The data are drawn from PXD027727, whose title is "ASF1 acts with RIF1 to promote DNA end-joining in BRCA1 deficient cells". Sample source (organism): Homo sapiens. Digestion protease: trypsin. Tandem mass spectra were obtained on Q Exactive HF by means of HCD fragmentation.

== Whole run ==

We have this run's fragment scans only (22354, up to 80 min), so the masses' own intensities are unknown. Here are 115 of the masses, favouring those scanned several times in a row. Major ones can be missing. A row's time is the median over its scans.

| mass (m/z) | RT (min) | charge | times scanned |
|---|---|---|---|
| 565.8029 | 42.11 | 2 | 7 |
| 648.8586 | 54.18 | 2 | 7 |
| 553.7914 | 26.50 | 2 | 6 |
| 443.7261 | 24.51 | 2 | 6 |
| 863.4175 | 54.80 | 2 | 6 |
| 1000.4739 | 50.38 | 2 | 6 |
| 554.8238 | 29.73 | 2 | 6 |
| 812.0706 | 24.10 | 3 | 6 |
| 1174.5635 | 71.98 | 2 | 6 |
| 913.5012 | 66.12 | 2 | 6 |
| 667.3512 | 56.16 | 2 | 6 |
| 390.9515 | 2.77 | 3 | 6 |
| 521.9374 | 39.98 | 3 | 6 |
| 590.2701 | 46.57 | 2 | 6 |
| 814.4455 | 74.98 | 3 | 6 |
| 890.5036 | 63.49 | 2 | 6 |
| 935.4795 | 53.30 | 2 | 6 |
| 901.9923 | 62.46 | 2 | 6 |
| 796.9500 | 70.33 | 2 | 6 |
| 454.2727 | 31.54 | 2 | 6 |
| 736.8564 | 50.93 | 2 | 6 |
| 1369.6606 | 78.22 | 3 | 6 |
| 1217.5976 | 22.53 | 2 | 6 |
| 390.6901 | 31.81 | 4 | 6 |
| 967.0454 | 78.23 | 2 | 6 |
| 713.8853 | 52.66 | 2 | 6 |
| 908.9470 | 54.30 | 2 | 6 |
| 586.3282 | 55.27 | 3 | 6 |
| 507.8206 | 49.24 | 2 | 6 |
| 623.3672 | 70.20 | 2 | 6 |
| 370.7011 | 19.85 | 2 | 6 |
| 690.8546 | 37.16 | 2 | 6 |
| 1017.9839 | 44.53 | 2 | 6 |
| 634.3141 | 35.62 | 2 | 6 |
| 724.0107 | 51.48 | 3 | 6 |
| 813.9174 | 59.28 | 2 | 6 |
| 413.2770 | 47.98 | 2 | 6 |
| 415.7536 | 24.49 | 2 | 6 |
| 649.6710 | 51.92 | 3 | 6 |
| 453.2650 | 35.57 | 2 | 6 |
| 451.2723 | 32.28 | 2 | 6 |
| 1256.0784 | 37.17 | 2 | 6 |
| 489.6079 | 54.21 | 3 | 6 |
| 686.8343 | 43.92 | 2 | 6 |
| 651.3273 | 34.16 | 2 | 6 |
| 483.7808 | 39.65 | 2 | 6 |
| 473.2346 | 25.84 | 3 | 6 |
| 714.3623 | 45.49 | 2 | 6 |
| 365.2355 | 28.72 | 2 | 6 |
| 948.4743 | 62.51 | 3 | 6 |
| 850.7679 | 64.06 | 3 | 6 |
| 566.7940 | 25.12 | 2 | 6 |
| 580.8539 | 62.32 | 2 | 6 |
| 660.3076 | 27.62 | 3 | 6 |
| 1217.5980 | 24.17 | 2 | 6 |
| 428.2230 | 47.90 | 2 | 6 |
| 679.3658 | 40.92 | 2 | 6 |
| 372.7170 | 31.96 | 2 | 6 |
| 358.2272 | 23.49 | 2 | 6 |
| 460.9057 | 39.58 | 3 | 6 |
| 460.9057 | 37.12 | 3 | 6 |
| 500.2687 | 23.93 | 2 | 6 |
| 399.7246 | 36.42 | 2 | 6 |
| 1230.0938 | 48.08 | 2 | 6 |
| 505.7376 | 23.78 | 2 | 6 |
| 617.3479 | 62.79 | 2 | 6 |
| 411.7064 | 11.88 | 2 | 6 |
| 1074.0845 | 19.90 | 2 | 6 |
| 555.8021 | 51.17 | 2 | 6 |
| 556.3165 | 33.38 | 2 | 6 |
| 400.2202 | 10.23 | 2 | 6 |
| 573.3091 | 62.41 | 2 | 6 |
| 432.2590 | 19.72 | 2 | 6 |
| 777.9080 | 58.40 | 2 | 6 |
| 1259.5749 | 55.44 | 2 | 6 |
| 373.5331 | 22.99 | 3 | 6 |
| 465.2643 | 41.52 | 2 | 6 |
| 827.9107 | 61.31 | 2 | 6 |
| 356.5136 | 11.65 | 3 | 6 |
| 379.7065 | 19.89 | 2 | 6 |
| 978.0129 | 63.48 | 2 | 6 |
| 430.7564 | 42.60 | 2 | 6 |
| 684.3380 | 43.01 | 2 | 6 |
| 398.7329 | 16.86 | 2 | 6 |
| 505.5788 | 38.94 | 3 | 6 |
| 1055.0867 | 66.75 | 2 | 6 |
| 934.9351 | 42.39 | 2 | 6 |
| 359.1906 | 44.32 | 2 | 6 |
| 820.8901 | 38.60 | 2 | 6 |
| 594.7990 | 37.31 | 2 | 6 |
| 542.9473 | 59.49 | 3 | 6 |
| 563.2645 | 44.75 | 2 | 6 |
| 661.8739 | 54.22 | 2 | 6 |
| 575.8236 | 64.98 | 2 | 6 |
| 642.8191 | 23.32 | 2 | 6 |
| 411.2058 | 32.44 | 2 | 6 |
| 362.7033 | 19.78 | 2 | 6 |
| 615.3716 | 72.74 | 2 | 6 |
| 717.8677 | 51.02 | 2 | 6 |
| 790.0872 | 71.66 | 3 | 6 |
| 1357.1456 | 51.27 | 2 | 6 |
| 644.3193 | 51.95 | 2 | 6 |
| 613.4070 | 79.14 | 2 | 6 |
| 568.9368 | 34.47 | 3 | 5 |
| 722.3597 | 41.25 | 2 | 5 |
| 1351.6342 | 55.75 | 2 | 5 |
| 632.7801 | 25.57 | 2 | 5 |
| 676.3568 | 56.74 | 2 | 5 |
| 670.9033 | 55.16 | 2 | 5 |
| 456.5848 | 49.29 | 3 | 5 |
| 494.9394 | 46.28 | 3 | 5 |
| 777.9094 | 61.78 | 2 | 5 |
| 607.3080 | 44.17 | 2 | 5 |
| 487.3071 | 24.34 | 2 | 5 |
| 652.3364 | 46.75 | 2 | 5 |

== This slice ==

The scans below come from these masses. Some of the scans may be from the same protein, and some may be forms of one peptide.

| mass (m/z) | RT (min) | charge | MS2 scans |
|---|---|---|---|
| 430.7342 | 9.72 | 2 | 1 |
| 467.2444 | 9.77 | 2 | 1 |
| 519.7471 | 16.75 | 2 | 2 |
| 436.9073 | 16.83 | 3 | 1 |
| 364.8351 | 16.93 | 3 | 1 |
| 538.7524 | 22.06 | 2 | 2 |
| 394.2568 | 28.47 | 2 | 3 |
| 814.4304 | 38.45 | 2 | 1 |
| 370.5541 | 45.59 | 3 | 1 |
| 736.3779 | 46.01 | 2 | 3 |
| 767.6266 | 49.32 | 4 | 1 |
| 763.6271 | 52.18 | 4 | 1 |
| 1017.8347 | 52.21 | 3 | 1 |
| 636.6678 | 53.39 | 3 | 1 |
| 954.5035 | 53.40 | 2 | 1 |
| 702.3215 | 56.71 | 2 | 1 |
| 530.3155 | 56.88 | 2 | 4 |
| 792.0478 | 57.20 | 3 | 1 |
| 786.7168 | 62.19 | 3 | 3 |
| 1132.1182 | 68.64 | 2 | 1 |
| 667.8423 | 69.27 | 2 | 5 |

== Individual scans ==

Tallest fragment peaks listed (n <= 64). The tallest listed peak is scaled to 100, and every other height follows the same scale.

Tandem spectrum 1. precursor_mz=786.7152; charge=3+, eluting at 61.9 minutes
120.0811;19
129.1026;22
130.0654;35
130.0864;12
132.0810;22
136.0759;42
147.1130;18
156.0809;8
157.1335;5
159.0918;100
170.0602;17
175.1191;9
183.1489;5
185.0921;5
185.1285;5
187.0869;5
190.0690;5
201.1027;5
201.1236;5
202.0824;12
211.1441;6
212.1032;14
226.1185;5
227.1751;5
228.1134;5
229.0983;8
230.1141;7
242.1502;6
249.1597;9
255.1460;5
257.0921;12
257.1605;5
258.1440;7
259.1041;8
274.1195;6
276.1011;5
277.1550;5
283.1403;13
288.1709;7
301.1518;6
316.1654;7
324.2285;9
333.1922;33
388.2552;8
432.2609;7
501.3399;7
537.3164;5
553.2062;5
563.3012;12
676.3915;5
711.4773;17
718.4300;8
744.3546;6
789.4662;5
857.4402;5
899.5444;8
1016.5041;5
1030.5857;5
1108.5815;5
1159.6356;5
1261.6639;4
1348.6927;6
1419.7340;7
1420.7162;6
Candidate: WSNSGMYLASGGDDKLIMVWK - firm
Source protein: Protein HIRA (HIRA, P54198)
Interpreted peaks: 129.1026 = y1-H2O, 130.0864 = y1-NH3, 136.0759 = imm. Y, 147.1130 = y1, 159.0918 = imm. W, 202.0824 = int SGG, 259.1041 = int NSG, 274.1195 = b2, 276.1011 = int SGM, 316.1654 = y2-NH3, 333.1922 = y2, 432.2609 = y3, 563.3012 = y4, 676.3915 = y5, 789.4662 = y6, 1261.6639 = y11, 1348.6927 = y12, 1419.7340 = y13
Likely also present: GATALEMGMPLLLQK [z=2] - 230.1141 = b3, 301.1518 = b4, 388.2552 = y3, 501.3399 = y4, 711.4773 = y6, 899.5444 = y8, 1030.5857 = y9

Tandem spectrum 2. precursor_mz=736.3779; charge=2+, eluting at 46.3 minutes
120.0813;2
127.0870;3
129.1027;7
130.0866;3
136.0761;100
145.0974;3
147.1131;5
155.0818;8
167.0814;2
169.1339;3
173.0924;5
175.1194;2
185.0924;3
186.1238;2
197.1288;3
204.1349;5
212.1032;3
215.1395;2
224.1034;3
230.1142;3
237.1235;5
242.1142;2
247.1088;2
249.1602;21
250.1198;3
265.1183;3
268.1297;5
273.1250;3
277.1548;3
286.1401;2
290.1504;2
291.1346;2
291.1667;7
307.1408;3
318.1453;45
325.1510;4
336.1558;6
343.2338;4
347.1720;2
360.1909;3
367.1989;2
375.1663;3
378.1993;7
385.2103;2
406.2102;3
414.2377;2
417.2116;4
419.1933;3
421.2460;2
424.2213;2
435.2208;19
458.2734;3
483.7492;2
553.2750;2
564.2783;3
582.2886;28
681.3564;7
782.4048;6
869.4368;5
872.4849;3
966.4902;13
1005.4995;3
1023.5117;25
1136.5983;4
Candidate: ATYIGPSTVFGSSGK - firm
Source protein: Protein HIRA (HIRA, P54198)
Interpreted peaks: 120.0813 = imm. F, 129.1027 = y1-H2O, 130.0866 = y1-NH3, 136.0761 = imm. Y, 145.0974 = a2, 147.1131 = y1, 155.0818 = b2-H2O, 167.0814 = int PS-H2O, 173.0924 = b2, 185.0924 = int PS, 186.1238 = y2-H2O, 204.1349 = y2, 224.1034 = int GPS-H2O, 237.1235 = int TY-CO, 242.1142 = int GPS, 247.1088 = int TY-H2O, 249.1602 = int YI-CO, 265.1183 = int TY, 268.1297 = int PST-H2O, 277.1548 = int YI, 286.1401 = int PST, 291.1667 = y3, 318.1453 = b3-H2O, 336.1558 = b3, 360.1909 = y4-H2O, 378.1993 = y4, 385.2103 = int PSTV, 417.2116 = y5-H2O, 435.2208 = y5, 483.7492 = y10^2+, 564.2783 = y6-H2O, 582.2886 = y6, 681.3564 = y7, 782.4048 = y8, 869.4368 = y9, 966.4902 = y10, 1005.4995 = y11-H2O, 1023.5117 = y11, 1136.5983 = y12

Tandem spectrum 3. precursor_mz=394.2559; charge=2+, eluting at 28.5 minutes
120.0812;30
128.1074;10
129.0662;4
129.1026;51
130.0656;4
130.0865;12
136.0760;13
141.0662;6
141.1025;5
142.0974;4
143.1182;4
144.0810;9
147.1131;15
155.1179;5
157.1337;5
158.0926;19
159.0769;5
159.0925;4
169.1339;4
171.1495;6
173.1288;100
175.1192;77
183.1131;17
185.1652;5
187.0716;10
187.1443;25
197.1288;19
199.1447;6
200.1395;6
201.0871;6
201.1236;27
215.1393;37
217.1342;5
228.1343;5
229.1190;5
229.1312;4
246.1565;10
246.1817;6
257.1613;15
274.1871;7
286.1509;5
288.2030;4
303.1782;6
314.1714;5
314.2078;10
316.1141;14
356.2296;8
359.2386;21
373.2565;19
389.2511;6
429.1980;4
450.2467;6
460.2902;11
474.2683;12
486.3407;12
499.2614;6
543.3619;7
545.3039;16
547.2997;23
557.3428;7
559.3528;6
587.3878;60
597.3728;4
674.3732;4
Candidate: TVTIVVR - firm
Source protein: T-complex protein 1 subunit delta (CCT4, P50991)
Interpreted peaks: 158.0926 = y1-NH3, 171.1495 = int VV-CO, 173.1288 = a2, 175.1192 = y1, 183.1131 = b2-H2O, 187.1443 = int TI-CO, 197.1288 = int TI-H2O, 199.1447 = int VV, 201.1236 = b2, 215.1393 = int TI, 257.1613 = y2-NH3, 274.1871 = y2, 314.2078 = int VTI, 356.2296 = y3-NH3, 373.2565 = y3, 486.3407 = y4, 587.3878 = y5

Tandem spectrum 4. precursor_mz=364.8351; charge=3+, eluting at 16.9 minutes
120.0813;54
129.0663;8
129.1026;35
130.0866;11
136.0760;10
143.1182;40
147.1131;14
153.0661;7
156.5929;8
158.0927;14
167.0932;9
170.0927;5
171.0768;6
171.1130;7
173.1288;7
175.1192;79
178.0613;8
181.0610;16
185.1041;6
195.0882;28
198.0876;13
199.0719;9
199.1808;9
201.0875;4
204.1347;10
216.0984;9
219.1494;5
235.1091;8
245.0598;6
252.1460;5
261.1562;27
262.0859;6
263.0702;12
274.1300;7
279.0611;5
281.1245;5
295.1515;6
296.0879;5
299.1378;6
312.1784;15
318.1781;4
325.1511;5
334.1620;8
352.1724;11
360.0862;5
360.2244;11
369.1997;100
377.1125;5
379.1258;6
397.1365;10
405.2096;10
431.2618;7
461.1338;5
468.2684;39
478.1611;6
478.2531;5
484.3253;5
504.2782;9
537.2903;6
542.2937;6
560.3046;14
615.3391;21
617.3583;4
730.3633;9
Candidate: TNM[+15.9949]DFVGHR - firm
Source protein: Protein HIRA (HIRA, P54198)
Interpreted peaks: 120.0813 = imm. F, 156.5929 = y2^2+, 158.0927 = y1-NH3, 167.0932 = int GH-CO, 175.1192 = y1, 185.1041 = y3^2+, 195.0882 = int GH, 198.0876 = b2-H2O, 199.0719 = b2-NH3, 216.0984 = b2, 262.0859 = int NM[+15.9949], 263.0702 = int M[+15.9949]D, 295.1515 = y2-NH3, 299.1378 = b3-CH4SO, 312.1784 = y2, 352.1724 = y3-NH3, 369.1997 = y3, 377.1125 = int NM[+15.9949]D, 461.1338 = b4-NH3, 468.2684 = y4, 478.1611 = b4, 615.3391 = y5, 730.3633 = y6
Likely also present: GIEAVGGK [z=2] - 147.1131 = y1, 171.1130 = b2, 204.1347 = y2, 261.1562 = y3, 360.2244 = y4, 431.2618 = y5, 560.3046 = y6

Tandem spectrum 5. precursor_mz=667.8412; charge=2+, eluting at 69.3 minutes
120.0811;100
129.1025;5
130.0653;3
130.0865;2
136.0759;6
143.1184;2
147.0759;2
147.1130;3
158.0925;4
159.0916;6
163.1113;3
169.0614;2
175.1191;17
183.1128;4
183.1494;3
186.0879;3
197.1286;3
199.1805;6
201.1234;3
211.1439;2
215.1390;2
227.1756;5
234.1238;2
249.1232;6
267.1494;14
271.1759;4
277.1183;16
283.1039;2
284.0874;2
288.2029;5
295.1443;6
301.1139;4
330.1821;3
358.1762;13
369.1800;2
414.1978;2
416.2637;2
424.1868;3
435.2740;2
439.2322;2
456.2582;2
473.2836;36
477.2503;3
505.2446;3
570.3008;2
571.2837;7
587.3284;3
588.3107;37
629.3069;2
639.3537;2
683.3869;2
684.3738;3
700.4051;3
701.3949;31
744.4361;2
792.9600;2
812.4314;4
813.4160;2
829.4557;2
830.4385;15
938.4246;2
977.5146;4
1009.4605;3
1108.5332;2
Candidate: GAPRTSLFENDK - good
Source protein: Leucine zipper protein 1 (LUZP1, Q86V48)
Interpreted peaks: 120.0811 = imm. F, 129.1025 = y1-H2O, 130.0865 = y1-NH3, 147.1130 = y1, 358.1762 = y3-H2O, 570.3008 = b6, 683.3869 = b7, 812.4314 = b8-H2O, 813.4160 = b8-NH3, 830.4385 = b8

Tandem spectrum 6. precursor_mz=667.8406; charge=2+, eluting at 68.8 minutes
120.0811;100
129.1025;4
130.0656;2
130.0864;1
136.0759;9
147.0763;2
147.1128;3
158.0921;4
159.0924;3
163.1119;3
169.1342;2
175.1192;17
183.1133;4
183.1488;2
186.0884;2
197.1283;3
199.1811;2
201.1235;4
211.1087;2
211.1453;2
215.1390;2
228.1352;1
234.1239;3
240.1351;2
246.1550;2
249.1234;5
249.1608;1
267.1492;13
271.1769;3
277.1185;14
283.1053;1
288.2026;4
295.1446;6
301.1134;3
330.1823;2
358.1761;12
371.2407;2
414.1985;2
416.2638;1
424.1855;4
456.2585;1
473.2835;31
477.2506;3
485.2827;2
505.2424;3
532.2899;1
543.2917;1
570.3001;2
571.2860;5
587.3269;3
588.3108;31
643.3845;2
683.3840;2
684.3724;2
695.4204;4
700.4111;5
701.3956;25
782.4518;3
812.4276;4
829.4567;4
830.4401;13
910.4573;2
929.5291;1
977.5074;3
The same precursor as scan 5. Recurring here: that scan's b6, b7, b8 and y1.
Candidate: GAPRTSLFENDK - good
Source protein: Leucine zipper protein 1 (LUZP1, Q86V48)
Interpreted peaks: 120.0811 = imm. F, 129.1025 = y1-H2O, 130.0864 = y1-NH3, 147.1128 = y1, 358.1761 = y3-H2O, 570.3001 = b6, 683.3840 = b7, 812.4276 = b8-H2O, 830.4401 = b8

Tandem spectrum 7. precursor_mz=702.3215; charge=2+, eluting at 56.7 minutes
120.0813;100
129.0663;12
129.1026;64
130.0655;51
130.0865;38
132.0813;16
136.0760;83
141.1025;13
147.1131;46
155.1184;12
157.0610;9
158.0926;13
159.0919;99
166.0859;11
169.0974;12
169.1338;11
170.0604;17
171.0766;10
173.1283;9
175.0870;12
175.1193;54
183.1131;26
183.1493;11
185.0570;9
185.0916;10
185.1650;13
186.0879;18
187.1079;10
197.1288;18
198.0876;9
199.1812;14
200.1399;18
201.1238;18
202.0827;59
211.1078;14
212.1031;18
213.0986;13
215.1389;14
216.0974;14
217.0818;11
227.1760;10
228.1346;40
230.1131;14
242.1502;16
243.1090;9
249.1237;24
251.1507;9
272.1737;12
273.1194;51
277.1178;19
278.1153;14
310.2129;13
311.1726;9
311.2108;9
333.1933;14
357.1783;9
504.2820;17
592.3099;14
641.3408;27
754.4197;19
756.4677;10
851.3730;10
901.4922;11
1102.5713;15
Candidate: no peptide assigned

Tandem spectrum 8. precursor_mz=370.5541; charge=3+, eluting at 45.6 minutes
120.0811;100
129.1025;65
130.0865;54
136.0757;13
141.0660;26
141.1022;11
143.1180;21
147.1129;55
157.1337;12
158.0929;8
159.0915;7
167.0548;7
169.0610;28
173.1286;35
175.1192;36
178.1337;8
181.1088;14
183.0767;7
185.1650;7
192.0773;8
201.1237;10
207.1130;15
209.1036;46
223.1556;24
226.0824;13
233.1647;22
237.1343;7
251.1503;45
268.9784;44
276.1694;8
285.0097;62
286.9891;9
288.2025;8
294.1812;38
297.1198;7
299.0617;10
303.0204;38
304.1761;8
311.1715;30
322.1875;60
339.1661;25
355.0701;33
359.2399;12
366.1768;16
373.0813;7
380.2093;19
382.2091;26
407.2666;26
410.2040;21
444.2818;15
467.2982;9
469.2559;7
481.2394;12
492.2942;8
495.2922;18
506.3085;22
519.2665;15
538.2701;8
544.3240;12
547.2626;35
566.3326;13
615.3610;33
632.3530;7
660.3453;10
Candidate: ALT[-18.0106]GGIAHLFK - fair
Source protein: Dihydrolipoyl dehydrogenase, mitochondrial (DLD, P09622), if the peptide is right
Interpreted peaks: 120.0811 = imm. F, 129.1025 = y1-H2O, 130.0865 = y1-NH3, 147.1129 = y1, 157.1337 = a2, 276.1694 = y2-H2O, 294.1812 = y2, 311.1715 = int LT[-18.0106]GG, 322.1875 = int IAH, 382.2091 = b5, 407.2666 = y3, 467.2982 = a6, 469.2559 = int AHLF, 495.2922 = b6, 544.3240 = y4, 566.3326 = b7, 615.3610 = y5

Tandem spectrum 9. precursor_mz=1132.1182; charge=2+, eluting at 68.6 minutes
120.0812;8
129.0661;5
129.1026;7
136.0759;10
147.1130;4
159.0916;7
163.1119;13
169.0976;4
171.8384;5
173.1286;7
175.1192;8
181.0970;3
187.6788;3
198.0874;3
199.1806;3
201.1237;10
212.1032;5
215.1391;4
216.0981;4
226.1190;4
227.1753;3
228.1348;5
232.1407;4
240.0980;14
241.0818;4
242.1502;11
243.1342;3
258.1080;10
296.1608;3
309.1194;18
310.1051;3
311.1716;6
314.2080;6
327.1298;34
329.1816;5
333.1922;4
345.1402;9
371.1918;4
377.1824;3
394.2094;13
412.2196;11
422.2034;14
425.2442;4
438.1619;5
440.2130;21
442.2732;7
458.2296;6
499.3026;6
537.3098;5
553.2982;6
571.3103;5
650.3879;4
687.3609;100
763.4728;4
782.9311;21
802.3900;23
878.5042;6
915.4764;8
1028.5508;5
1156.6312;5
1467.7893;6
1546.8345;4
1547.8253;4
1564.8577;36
Candidate: EQSLLQPPTLQLLN[+0.9840]GMGPLGR - firm
Source protein: Serine/threonine-protein kinase SIK3 (SIK3, Q9Y2K2)
Interpreted peaks: 173.1286 = int SL-CO, 175.1192 = y1, 198.0874 = int QS-H2O, 199.1806 = int LL-CO, 201.1237 = int SL, 215.1391 = int TL, 216.0981 = int QS, 226.1190 = int QP, 227.1753 = int LL, 232.1407 = y2, 240.0980 = b2-H2O, 241.0818 = b2-NH3, 242.1502 = int LQ, 258.1080 = b2, 296.1608 = int PPT, 311.1716 = int QSL-H2O, 314.2080 = int SLL, 327.1298 = b3-H2O, 329.1816 = int QSL, 345.1402 = b3, 425.2442 = y4-NH3, 440.2130 = b4-H2O, 442.2732 = y4, 458.2296 = b4, 499.3026 = y5, 553.2982 = b5-H2O, 571.3103 = b5, 650.3879 = int PPTLQL, 687.3609 = y7, 782.9311 = y15^2+, 802.3900 = y8, 915.4764 = y9, 1028.5508 = y10, 1156.6312 = y11, 1467.7893 = y14, 1546.8345 = y15-H2O, 1547.8253 = y15-NH3, 1564.8577 = y15

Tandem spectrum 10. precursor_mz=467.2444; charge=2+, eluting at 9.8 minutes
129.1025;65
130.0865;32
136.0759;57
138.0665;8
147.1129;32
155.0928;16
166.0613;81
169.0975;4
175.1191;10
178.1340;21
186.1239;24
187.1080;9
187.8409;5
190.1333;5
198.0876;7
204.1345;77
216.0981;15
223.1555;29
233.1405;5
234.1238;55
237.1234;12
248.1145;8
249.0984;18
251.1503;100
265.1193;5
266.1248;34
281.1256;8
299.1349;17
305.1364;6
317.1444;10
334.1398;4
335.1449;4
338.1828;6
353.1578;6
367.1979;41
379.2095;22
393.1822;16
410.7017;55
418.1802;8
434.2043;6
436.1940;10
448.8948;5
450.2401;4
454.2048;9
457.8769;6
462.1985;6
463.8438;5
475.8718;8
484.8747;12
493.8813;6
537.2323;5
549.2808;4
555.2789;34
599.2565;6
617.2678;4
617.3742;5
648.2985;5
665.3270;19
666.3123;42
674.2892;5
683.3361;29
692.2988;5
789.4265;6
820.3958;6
Candidate: IHQSTYGK - firm
Source protein: Protein HIRA (HIRA, P54198)
Interpreted peaks: 129.1025 = y1-H2O, 130.0865 = y1-NH3, 136.0759 = imm. Y, 147.1129 = y1, 186.1239 = y2-H2O, 187.1080 = y2-NH3, 198.0876 = int QS-H2O, 204.1345 = y2, 216.0981 = int QS, 223.1555 = a2, 233.1405 = b2-H2O, 237.1234 = int TY-CO, 251.1503 = b2, 265.1193 = int TY, 266.1248 = int HQ, 299.1349 = int QST-H2O, 317.1444 = int QST, 335.1449 = int HQS-H2O, 353.1578 = int HQS, 367.1979 = y3, 379.2095 = b3, 410.7017 = y7^2+, 450.2401 = y4-H2O, 454.2048 = int HQST, 549.2808 = b5-H2O, 555.2789 = y5, 665.3270 = y6-H2O, 666.3123 = y6-NH3, 683.3361 = y6, 820.3958 = y7

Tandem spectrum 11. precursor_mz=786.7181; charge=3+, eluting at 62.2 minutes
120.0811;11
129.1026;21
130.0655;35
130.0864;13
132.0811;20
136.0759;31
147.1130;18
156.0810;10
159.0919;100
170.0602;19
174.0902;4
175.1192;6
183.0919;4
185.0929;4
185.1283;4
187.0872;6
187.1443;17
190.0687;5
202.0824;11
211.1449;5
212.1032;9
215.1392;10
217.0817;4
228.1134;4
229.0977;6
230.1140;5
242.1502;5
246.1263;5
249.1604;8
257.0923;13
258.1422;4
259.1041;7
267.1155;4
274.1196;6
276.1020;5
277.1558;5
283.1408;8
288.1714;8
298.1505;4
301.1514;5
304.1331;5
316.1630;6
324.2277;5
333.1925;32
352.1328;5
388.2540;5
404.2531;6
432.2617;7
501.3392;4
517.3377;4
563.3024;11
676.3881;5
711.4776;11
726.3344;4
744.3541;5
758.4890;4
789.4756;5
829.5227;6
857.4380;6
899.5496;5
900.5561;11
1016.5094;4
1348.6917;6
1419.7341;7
The same precursor as scan 1 and at about the same time. Recurring here: that scan's y1, y2, y3, y4, y5, y6, y12 and y13.
Candidate: WSNSGMYLASGGDDKLIMVWK - good
Source protein: Protein HIRA (HIRA, P54198)
Interpreted peaks: 129.1026 = y1-H2O, 130.0864 = y1-NH3, 136.0759 = imm. Y, 147.1130 = y1, 159.0919 = imm. W, 202.0824 = int SGG, 246.1263 = a2, 259.1041 = int NSG, 274.1196 = b2, 276.1020 = int SGM, 316.1630 = y2-NH3, 333.1925 = y2, 352.1328 = int GMY, 432.2617 = y3, 563.3024 = y4, 676.3881 = y5, 789.4756 = y6, 1348.6917 = y12, 1419.7341 = y13
Likely also present: GATALEMGMPLLLQK [z=2] - 230.1140 = b3, 301.1514 = b4, 388.2540 = y3, 501.3392 = y4, 711.4776 = y6

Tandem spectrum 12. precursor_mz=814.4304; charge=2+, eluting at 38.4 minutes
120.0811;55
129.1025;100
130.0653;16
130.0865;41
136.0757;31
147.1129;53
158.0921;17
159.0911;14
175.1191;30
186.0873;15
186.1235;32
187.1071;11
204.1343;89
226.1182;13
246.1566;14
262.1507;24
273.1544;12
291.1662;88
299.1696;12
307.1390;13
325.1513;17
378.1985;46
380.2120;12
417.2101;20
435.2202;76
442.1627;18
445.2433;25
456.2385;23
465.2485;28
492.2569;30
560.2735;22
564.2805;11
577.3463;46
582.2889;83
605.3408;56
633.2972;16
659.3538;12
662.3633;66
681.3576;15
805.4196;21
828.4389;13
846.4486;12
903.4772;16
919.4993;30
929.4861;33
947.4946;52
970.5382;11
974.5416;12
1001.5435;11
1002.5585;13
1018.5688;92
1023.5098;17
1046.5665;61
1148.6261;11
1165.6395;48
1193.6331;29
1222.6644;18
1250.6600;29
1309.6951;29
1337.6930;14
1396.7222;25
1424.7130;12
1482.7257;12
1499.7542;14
Relative to scan 2, this peptide measures about 156.11 Da heavier. Recurring here: that scan's y1, y2, y3, y4, y5, y6, y7 and y11. Shifted by that mass: that scan's b3 to 492.2569 (b4 here).
Candidate: RATYIGPSTVFGSSGK - firm
Source protein: Protein HIRA (HIRA, P54198)
Interpreted peaks: 120.0811 = imm. F, 129.1025 = y1-H2O, 130.0865 = y1-NH3, 136.0757 = imm. Y, 147.1129 = y1, 186.1235 = y2-H2O, 187.1071 = y2-NH3, 204.1343 = y2, 273.1544 = y3-H2O, 291.1662 = y3, 378.1985 = y4, 417.2101 = y5-H2O, 435.2202 = y5, 465.2485 = b9-H2O^2+, 492.2569 = b4, 564.2805 = y6-H2O, 577.3463 = a5, 582.2889 = y6, 605.3408 = b5, 662.3633 = b6, 681.3576 = y7, 805.4196 = precursor-H2O^2+, 828.4389 = b8-H2O, 846.4486 = b8, 919.4993 = a9, 929.4861 = b9-H2O, 947.4946 = b9, 1018.5688 = a10, 1023.5098 = y11, 1046.5665 = b10, 1165.6395 = a11, 1193.6331 = b11, 1222.6644 = a12, 1250.6600 = b12, 1309.6951 = a13, 1337.6930 = b13, 1396.7222 = a14, 1424.7130 = b14

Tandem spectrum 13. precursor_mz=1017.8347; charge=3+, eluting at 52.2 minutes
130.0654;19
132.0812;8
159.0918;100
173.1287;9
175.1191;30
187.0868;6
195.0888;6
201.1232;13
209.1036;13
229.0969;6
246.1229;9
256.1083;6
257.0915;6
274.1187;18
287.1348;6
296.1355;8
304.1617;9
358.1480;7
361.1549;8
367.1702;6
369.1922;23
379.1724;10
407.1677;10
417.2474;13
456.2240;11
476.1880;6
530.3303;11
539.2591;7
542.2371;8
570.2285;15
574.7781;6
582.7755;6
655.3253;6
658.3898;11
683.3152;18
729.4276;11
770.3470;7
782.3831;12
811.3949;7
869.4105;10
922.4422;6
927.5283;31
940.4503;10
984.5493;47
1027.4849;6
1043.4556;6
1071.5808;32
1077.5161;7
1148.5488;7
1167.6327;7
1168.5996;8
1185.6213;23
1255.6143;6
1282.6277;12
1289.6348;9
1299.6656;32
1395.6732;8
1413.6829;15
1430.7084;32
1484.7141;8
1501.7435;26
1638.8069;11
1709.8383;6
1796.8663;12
Candidate: LSWSPDGHYLVSAHAMNNSGPTAQIIER - firm
Source protein: Protein HIRA (HIRA, P54198)
Interpreted peaks: 159.0918 = imm. W, 173.1287 = a2, 175.1191 = y1, 195.0888 = int GH, 201.1232 = b2, 209.1036 = int AH, 246.1229 = int SW-CO, 256.1083 = int SW-H2O, 274.1187 = int SW, 287.1348 = y2-NH3, 296.1355 = int SAH, 304.1617 = y2, 367.1702 = int SAHA, 369.1922 = b3-H2O, 407.1677 = int PDGH, 417.2474 = y3, 456.2240 = b4-H2O, 530.3303 = y4, 570.2285 = int PDGHY, 658.3898 = y5, 683.3152 = int PDGHYL, 729.4276 = y6, 811.3949 = b15^2+, 927.5283 = y8, 984.5493 = y9, 1043.4556 = b9, 1071.5808 = y10, 1168.5996 = y11-NH3, 1185.6213 = y11, 1255.6143 = b11, 1289.6348 = y24^2+, 1299.6656 = y12, 1395.6732 = b13-H2O, 1413.6829 = b13, 1430.7084 = y13, 1484.7141 = y14-NH3, 1501.7435 = y14, 1638.8069 = y15, 1709.8383 = y16, 1796.8663 = y17

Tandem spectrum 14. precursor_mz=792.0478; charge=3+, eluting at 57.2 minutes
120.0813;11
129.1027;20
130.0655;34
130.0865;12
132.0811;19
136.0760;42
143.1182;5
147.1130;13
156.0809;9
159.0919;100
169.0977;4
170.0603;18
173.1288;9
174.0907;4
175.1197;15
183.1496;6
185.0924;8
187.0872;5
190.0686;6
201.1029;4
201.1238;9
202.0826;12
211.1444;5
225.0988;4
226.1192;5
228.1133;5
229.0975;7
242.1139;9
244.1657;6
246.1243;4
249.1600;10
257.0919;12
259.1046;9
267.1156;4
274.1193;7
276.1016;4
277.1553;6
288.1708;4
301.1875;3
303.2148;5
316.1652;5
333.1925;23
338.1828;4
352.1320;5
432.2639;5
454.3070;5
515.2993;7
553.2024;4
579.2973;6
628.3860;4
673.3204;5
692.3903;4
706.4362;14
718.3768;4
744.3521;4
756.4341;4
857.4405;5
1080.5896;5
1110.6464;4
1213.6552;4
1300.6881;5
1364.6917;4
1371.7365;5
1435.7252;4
Relative to scan 11, the neutral mass is about 15.99 Da heavier. The peaks in common include scan 11's b2, y1, y2 and y3. Shifted by that mass: scan 11's y4 to 579.2973, y12 to 1364.6917, y13 to 1435.7252.
Candidate: WSNSGMYLASGGDDKLIM[+15.9949]VWK - good
Source protein: Protein HIRA (HIRA, P54198)
Interpreted peaks: 129.1027 = y1-H2O, 130.0865 = y1-NH3, 136.0760 = imm. Y, 147.1130 = y1, 159.0919 = imm. W, 202.0826 = int SGG, 246.1243 = a2, 259.1046 = int NSG, 274.1193 = b2, 276.1016 = int SGM, 316.1652 = y2-NH3, 333.1925 = y2, 338.1828 = y5-NH3^2+, 352.1320 = int GMY, 432.2639 = y3, 515.2993 = y4-CH4SO, 579.2973 = y4, 628.3860 = y5-CH4SO, 1213.6552 = y11-CH4SO, 1300.6881 = y12-CH4SO, 1364.6917 = y12, 1371.7365 = y13-CH4SO, 1435.7252 = y13

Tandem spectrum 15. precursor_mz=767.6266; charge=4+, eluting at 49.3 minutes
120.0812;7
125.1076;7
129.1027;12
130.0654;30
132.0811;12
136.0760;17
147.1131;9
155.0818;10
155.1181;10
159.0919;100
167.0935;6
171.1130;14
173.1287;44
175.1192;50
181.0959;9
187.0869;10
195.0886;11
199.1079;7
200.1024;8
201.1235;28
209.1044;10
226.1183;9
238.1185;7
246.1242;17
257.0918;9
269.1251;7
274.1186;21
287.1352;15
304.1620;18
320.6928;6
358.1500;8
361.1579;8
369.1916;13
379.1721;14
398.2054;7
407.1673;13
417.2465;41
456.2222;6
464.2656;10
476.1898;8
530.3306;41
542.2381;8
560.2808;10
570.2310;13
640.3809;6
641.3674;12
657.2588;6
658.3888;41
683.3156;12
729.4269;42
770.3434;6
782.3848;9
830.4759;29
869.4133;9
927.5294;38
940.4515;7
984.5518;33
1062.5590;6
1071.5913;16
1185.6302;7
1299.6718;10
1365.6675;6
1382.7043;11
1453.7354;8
Relative to scan 13, this peptide measures about 16.00 Da heavier. Shared peaks include scan 13's y4, y5, y6, y8, y9, y10, y11 and y12.
Candidate: LSWSPDGHYLVSAHAM[+15.9949]NNSGPTAQIIER - good
Source protein: Protein HIRA (HIRA, P54198)
Interpreted peaks: 136.0760 = imm. Y, 155.0818 = int GP, 159.0919 = imm. W, 167.0935 = int GH-CO, 171.1130 = int PT-CO, 173.1287 = a2, 175.1192 = y1, 181.0959 = int PT-H2O, 195.0886 = int GH, 199.1079 = int PT, 200.1024 = int AQ, 201.1235 = b2, 209.1044 = int AH, 246.1242 = int SW-CO, 274.1186 = int SW, 287.1352 = y2-NH3, 304.1620 = y2, 320.6928 = y5-H2O^2+, 358.1500 = int GHY, 369.1916 = b3-H2O, 398.2054 = int PTAQ, 407.1673 = int PDGH, 417.2465 = y3, 456.2222 = b4-H2O, 464.2656 = y8^2+, 530.3306 = y4, 570.2310 = int PDGHY, 640.3809 = y5-H2O, 641.3674 = y5-NH3, 658.3888 = y5, 683.3156 = int PDGHYL, 729.4269 = y6, 830.4759 = y7, 927.5294 = y8, 984.5518 = y9, 1071.5913 = y10, 1185.6302 = y11, 1299.6718 = y12, 1382.7043 = y13-CH4SO, 1453.7354 = y14-CH4SO

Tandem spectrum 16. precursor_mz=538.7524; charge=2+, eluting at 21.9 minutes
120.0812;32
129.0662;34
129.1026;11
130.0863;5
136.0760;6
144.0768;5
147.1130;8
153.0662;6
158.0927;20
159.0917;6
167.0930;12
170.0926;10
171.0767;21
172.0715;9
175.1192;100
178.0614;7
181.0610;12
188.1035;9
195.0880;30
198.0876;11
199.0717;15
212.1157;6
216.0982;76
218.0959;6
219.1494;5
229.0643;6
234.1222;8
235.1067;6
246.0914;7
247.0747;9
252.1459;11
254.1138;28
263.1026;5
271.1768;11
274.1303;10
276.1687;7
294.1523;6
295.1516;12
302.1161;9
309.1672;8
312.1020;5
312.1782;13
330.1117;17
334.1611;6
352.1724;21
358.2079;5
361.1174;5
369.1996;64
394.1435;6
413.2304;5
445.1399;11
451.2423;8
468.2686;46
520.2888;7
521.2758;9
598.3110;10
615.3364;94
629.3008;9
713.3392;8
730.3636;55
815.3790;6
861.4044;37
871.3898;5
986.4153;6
Against scan 4, this peptide measures about 15.99 Da lighter. Recurring here: that scan's b2, y1, y2, y3, y4, y5 and y6.
Candidate: TNMDFVGHR - firm
Source protein: Protein HIRA (HIRA, P54198)
Interpreted peaks: 120.0812 = imm. F, 158.0927 = y1-NH3, 167.0930 = int GH-CO, 175.1192 = y1, 188.1035 = a2, 195.0880 = int GH, 198.0876 = b2-H2O, 199.0717 = b2-NH3, 216.0982 = b2, 218.0959 = int NM-CO, 235.1067 = int DF-CO, 246.0914 = int NM, 247.0747 = int MD, 263.1026 = int DF, 295.1516 = y2-NH3, 312.1782 = y2, 330.1117 = b3-NH3, 352.1724 = y3-NH3, 361.1174 = int NMD, 369.1996 = y3, 394.1435 = int MDF, 445.1399 = b4-NH3, 451.2423 = y4-NH3, 468.2686 = y4, 598.3110 = y5-NH3, 615.3364 = y5, 713.3392 = y6-NH3, 730.3636 = y6, 861.4044 = y7

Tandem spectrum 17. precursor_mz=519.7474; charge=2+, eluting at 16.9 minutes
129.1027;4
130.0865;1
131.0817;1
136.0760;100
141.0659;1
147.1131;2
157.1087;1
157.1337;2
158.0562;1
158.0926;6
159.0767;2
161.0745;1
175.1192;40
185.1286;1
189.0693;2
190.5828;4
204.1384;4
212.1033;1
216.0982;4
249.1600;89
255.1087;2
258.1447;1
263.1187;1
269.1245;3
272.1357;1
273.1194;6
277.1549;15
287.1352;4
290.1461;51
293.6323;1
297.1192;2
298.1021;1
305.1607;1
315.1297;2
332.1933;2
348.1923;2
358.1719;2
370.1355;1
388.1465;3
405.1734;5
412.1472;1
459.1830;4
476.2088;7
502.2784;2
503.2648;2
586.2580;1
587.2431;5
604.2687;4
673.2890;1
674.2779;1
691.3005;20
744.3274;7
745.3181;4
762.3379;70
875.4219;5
Candidate: YIASQADDR - firm
Source protein: Protein HIRA (HIRA, P54198)
Interpreted peaks: 131.0817 = int AS-CO, 136.0760 = imm. Y, 141.0659 = int AS-H2O, 157.1087 = y1-H2O, 157.1337 = int IA-CO, 158.0926 = y1-NH3, 159.0767 = int AS, 175.1192 = y1, 185.1286 = int IA, 216.0982 = int SQ, 249.1600 = a2, 269.1245 = int ASQ-H2O, 272.1357 = y2-H2O, 273.1194 = y2-NH3, 277.1549 = b2, 287.1352 = int ASQ, 290.1461 = y2, 293.6323 = y5-H2O^2+, 315.1297 = int QAD, 348.1923 = b3, 358.1719 = int ASQA, 388.1465 = y3-NH3, 405.1734 = y3, 459.1830 = y4-NH3, 476.2088 = y4, 586.2580 = y5-H2O, 587.2431 = y5-NH3, 604.2687 = y5, 673.2890 = y6-H2O, 674.2779 = y6-NH3, 691.3005 = y6, 744.3274 = y7-H2O, 745.3181 = y7-NH3, 762.3379 = y7, 875.4219 = y8

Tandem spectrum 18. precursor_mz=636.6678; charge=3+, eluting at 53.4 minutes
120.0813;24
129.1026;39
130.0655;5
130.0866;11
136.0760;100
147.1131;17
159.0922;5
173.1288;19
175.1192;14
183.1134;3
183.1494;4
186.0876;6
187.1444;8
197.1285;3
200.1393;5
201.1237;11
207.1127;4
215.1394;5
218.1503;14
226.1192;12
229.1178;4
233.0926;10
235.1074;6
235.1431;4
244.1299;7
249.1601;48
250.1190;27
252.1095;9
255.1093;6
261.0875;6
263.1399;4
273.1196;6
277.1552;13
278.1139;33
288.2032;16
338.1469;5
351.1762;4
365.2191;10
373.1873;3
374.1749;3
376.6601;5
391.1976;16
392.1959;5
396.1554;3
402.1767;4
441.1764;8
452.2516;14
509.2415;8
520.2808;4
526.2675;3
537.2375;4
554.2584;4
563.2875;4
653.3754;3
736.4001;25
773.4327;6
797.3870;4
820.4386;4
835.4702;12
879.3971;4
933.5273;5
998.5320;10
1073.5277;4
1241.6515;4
Candidate: IYNYLDKYVVGQSFAK - firm
Source protein: ATP-dependent clpX-like chaperone, mitochondrial (CLPX, O76031)
Interpreted peaks: 120.0813 = imm. F, 129.1026 = y1-H2O, 130.0866 = y1-NH3, 136.0760 = imm. Y, 147.1131 = y1, 183.1134 = y3^2+, 186.0876 = int GQ, 200.1393 = y2-H2O, 201.1237 = y2-NH3, 207.1127 = int SF-CO, 218.1503 = y2, 229.1178 = int LD, 235.1074 = int SF, 235.1431 = int YV-CO, 244.1299 = int DK, 249.1601 = a2, 250.1190 = int YN-CO, 255.1093 = int GQS-H2O, 263.1399 = int YV, 273.1196 = int GQS, 277.1552 = b2, 278.1139 = int YN, 365.2191 = y3, 373.1873 = b3-H2O, 374.1749 = b3-NH3, 391.1976 = b3, 441.1764 = int YNY, 452.2516 = y4, 520.2808 = int YLDK, 526.2675 = a4, 537.2375 = b4-NH3, 554.2584 = b4, 563.2875 = y5-NH3, 736.4001 = y7, 835.4702 = y8, 998.5320 = y9, 1073.5277 = b8, 1241.6515 = y11

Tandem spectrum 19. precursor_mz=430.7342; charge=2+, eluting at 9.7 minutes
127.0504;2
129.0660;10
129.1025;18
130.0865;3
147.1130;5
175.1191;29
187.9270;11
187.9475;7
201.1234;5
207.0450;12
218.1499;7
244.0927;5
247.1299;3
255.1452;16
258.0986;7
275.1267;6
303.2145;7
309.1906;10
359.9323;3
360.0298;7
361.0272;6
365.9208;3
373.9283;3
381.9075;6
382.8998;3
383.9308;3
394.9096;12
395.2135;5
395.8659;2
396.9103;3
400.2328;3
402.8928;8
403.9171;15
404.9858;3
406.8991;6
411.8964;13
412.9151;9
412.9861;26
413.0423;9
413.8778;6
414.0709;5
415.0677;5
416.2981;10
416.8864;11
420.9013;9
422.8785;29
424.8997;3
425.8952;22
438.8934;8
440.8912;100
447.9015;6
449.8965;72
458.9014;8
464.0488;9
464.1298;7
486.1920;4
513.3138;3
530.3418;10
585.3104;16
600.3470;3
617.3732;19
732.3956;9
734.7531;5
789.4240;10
Candidate: AGDSNLKR - firm
Source protein: Aldehyde dehydrogenase X, mitochondrial (ALDH1B1, P30837)
Interpreted peaks: 129.0660 = b2, 175.1191 = y1, 244.0927 = b3, 303.2145 = y2, 309.1906 = y5^2+, 395.2135 = y7^2+, 416.2981 = y3, 513.3138 = y4-NH3, 530.3418 = y4, 600.3470 = y5-NH3, 617.3732 = y5, 732.3956 = y6, 789.4240 = y7

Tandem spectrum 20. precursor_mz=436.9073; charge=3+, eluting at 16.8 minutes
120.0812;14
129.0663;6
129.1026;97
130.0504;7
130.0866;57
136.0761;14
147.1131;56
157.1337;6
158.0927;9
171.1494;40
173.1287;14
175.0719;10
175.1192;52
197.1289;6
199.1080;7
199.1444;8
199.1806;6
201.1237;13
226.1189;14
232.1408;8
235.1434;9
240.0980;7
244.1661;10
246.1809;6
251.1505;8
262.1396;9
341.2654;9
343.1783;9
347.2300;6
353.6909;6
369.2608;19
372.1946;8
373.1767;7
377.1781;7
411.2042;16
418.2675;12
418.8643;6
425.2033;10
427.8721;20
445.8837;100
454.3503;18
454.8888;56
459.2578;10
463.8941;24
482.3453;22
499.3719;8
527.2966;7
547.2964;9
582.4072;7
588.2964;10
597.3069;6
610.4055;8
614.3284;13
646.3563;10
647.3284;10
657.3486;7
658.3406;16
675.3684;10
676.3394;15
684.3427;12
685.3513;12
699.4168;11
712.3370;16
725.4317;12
Candidate: QKFQAMDISLK - tentative
Source protein: Cell division control protein 45 homolog (CDC45, O75419), if the peptide is right
Interpreted peaks: 120.0812 = imm. F, 129.1026 = y1-H2O, 130.0866 = y1-NH3, 147.1131 = y1, 347.2300 = y3, 353.6909 = y6^2+, 425.2033 = b7^2+

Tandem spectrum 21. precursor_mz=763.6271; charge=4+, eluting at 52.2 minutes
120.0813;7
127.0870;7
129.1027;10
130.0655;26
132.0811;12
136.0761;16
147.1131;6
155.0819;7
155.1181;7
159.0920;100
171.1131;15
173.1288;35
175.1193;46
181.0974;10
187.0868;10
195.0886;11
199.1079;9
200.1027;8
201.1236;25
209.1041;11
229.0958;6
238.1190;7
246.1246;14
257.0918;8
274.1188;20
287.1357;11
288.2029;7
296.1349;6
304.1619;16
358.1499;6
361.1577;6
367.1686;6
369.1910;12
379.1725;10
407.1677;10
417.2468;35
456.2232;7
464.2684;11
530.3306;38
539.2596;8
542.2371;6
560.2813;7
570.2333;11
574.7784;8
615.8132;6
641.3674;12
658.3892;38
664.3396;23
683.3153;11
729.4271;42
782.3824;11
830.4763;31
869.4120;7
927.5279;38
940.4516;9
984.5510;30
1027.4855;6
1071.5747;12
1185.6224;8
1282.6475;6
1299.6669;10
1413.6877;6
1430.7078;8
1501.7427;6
The same neutral mass as scan 13, at another charge and at about the same time. Shared peaks include scan 13's y6, y8, y9, y10, y11, y12, y13 and y14.
Candidate: LSWSPDGHYLVSAHAMNNSGPTAQIIER - firm
Source protein: Protein HIRA (HIRA, P54198)
Interpreted peaks: 127.0870 = int GP-CO, 136.0761 = imm. Y, 155.0819 = int GP, 159.0920 = imm. W, 171.1131 = int PT-CO, 173.1288 = a2, 175.1193 = y1, 181.0974 = int PT-H2O, 195.0886 = int GH, 199.1079 = int PT, 200.1027 = int AQ, 201.1236 = b2, 209.1041 = int AH, 229.0958 = int NN, 246.1246 = int SW-CO, 274.1188 = int SW, 287.1357 = y2-NH3, 296.1349 = int SAH, 304.1619 = y2, 358.1499 = int GHY, 369.1910 = b3-H2O, 407.1677 = int PDGH, 417.2468 = y3, 456.2232 = b4-H2O, 464.2684 = y8^2+, 530.3306 = y4, 570.2333 = int PDGHY, 641.3674 = y5-NH3, 658.3892 = y5, 683.3153 = int PDGHYL, 729.4271 = y6, 830.4763 = y7, 927.5279 = y8, 984.5510 = y9, 1071.5747 = y10, 1185.6224 = y11, 1282.6475 = y12-NH3, 1299.6669 = y12, 1413.6877 = b13, 1430.7078 = y13, 1501.7427 = y14

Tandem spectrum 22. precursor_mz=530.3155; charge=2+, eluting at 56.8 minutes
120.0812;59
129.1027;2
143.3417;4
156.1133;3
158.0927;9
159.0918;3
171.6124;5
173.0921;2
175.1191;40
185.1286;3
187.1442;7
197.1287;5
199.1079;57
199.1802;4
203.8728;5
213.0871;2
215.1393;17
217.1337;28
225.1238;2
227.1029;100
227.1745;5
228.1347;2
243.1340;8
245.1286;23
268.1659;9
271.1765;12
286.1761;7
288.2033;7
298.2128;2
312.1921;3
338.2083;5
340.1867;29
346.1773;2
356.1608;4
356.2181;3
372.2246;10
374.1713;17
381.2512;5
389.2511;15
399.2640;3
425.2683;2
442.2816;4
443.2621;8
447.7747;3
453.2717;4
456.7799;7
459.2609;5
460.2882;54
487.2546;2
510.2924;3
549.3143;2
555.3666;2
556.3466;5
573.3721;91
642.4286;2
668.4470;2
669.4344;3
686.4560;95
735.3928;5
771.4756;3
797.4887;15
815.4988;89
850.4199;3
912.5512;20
Candidate: FPEILATLR - firm
Source protein: Protein HIRA (HIRA, P54198)
Interpreted peaks: 120.0812 = imm. F, 158.0927 = y1-NH3, 173.0921 = int AT, 175.1191 = y1, 185.1286 = int LA, 187.1442 = int TL-CO, 197.1287 = int TL-H2O, 199.1079 = int PE-CO, 199.1802 = int IL-CO, 215.1393 = int TL, 217.1337 = a2, 225.1238 = int EI-H2O, 227.1029 = int PE, 227.1745 = int IL, 243.1340 = int EI, 245.1286 = b2, 268.1659 = int LAT-H2O, 271.1765 = y2-NH3, 286.1761 = int LAT, 288.2033 = y2, 298.2128 = int ILA, 338.2083 = int EIL-H2O, 340.1867 = int PEI, 346.1773 = a3, 356.1608 = b3-H2O, 356.2181 = int EIL, 372.2246 = y3-NH3, 374.1713 = b3, 389.2511 = y3, 442.2816 = y4-H2O, 443.2621 = y4-NH3, 447.7747 = y8-H2O^2+, 453.2717 = int PEIL, 456.7799 = y8^2+, 459.2609 = a4, 460.2882 = y4, 487.2546 = b4, 555.3666 = y5-H2O, 556.3466 = y5-NH3, 573.3721 = y5, 668.4470 = y6-H2O, 669.4344 = y6-NH3, 686.4560 = y6, 797.4887 = y7-H2O, 815.4988 = y7, 912.5512 = y8

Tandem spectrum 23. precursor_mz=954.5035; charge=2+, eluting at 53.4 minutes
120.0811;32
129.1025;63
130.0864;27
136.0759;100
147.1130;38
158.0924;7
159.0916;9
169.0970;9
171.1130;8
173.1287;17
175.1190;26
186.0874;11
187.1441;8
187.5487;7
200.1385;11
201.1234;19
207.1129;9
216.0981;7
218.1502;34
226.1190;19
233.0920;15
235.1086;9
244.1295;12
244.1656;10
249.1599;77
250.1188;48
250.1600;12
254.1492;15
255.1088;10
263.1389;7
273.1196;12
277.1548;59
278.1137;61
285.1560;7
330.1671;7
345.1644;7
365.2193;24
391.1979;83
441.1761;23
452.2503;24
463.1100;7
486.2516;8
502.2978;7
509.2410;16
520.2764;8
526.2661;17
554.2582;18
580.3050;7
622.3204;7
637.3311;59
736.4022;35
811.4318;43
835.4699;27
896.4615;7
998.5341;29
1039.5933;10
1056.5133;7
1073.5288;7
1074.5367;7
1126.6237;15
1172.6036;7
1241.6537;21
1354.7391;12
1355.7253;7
Same neutral mass as scan 18, at another charge and at about the same time. Recurring here: that scan's y1, y2, y3, y4, y7, y8, y9 and y11.
Candidate: IYNYLDKYVVGQSFAK - firm
Source protein: ATP-dependent clpX-like chaperone, mitochondrial (CLPX, O76031)
Interpreted peaks: 120.0811 = imm. F, 129.1025 = y1-H2O, 130.0864 = y1-NH3, 136.0759 = imm. Y, 147.1130 = y1, 158.0924 = int GQ-CO, 186.0874 = int GQ, 200.1385 = y2-H2O, 201.1234 = y2-NH3, 207.1129 = int SF-CO, 216.0981 = int QS, 218.1502 = y2, 235.1086 = int SF, 244.1295 = int DK, 249.1599 = a2, 250.1188 = int YN-CO, 255.1088 = int GQS-H2O, 263.1389 = int YV, 273.1196 = int GQS, 277.1548 = b2, 278.1137 = int YN, 285.1560 = int VGQ, 365.2193 = y3, 391.1979 = b3, 441.1761 = int YNY, 452.2503 = y4, 520.2764 = int YLDK, 526.2661 = a4, 554.2582 = b4, 580.3050 = y5, 637.3311 = y6, 736.4022 = y7, 835.4699 = y8, 998.5341 = y9, 1056.5133 = b8-NH3, 1073.5288 = b8, 1074.5367 = b8 iso1, 1126.6237 = y10, 1172.6036 = b9, 1241.6537 = y11, 1354.7391 = y12

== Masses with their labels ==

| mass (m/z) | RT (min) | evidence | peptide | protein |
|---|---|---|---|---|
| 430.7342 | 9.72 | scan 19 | AGDSNLKR | ALDH1B1 |
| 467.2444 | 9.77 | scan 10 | IHQSTYGK | HIRA |
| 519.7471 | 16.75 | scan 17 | YIASQADDR | HIRA |
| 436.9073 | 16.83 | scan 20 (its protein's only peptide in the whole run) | QKFQAMDISLK (uncertain) | CDC45, if the peptide is right (rests on one peptide) |
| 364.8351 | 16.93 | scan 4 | TNM[+15.9949]DFVGHR | HIRA |
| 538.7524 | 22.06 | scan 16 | TNMDFVGHR | HIRA |
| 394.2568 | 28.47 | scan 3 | TVTIVVR | CCT4 |
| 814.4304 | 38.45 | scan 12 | RATYIGPSTVFGSSGK | HIRA |
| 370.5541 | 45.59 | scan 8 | ALT[-18.0106]GGIAHLFK (uncertain) | DLD, if the peptide is right |
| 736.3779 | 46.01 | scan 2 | ATYIGPSTVFGSSGK | HIRA |
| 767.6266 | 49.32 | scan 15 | LSWSPDGHYLVSAHAM[+15.9949]NNSGPTAQIIER | HIRA |
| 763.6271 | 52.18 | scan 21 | LSWSPDGHYLVSAHAMNNSGPTAQIIER | HIRA |
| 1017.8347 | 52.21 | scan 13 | LSWSPDGHYLVSAHAMNNSGPTAQIIER | HIRA |
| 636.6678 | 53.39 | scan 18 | IYNYLDKYVVGQSFAK | CLPX |
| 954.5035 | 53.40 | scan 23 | IYNYLDKYVVGQSFAK | CLPX |
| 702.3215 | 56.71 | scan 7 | not assigned | - |
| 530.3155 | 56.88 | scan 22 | FPEILATLR | HIRA |
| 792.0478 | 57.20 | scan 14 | WSNSGMYLASGGDDKLIM[+15.9949]VWK | HIRA |
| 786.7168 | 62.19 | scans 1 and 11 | WSNSGMYLASGGDDKLIMVWK | HIRA |
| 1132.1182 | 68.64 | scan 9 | EQSLLQPPTLQLLN[+0.9840]GMGPLGR | SIK3 |
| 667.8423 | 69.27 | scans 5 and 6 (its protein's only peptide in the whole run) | GAPRTSLFENDK | LUZP1 (rests on one peptide) |

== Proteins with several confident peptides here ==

- Scans 1, 2, 4, 10, 11, 12, 13, 14, 15, 16, 17, 21 and 22: 8 peptides of Protein HIRA (HIRA, P54198). These scans cover residues 78-114, 163-171, 188-196, 228-255, 260-268 and 374-381 of its 1017 residues.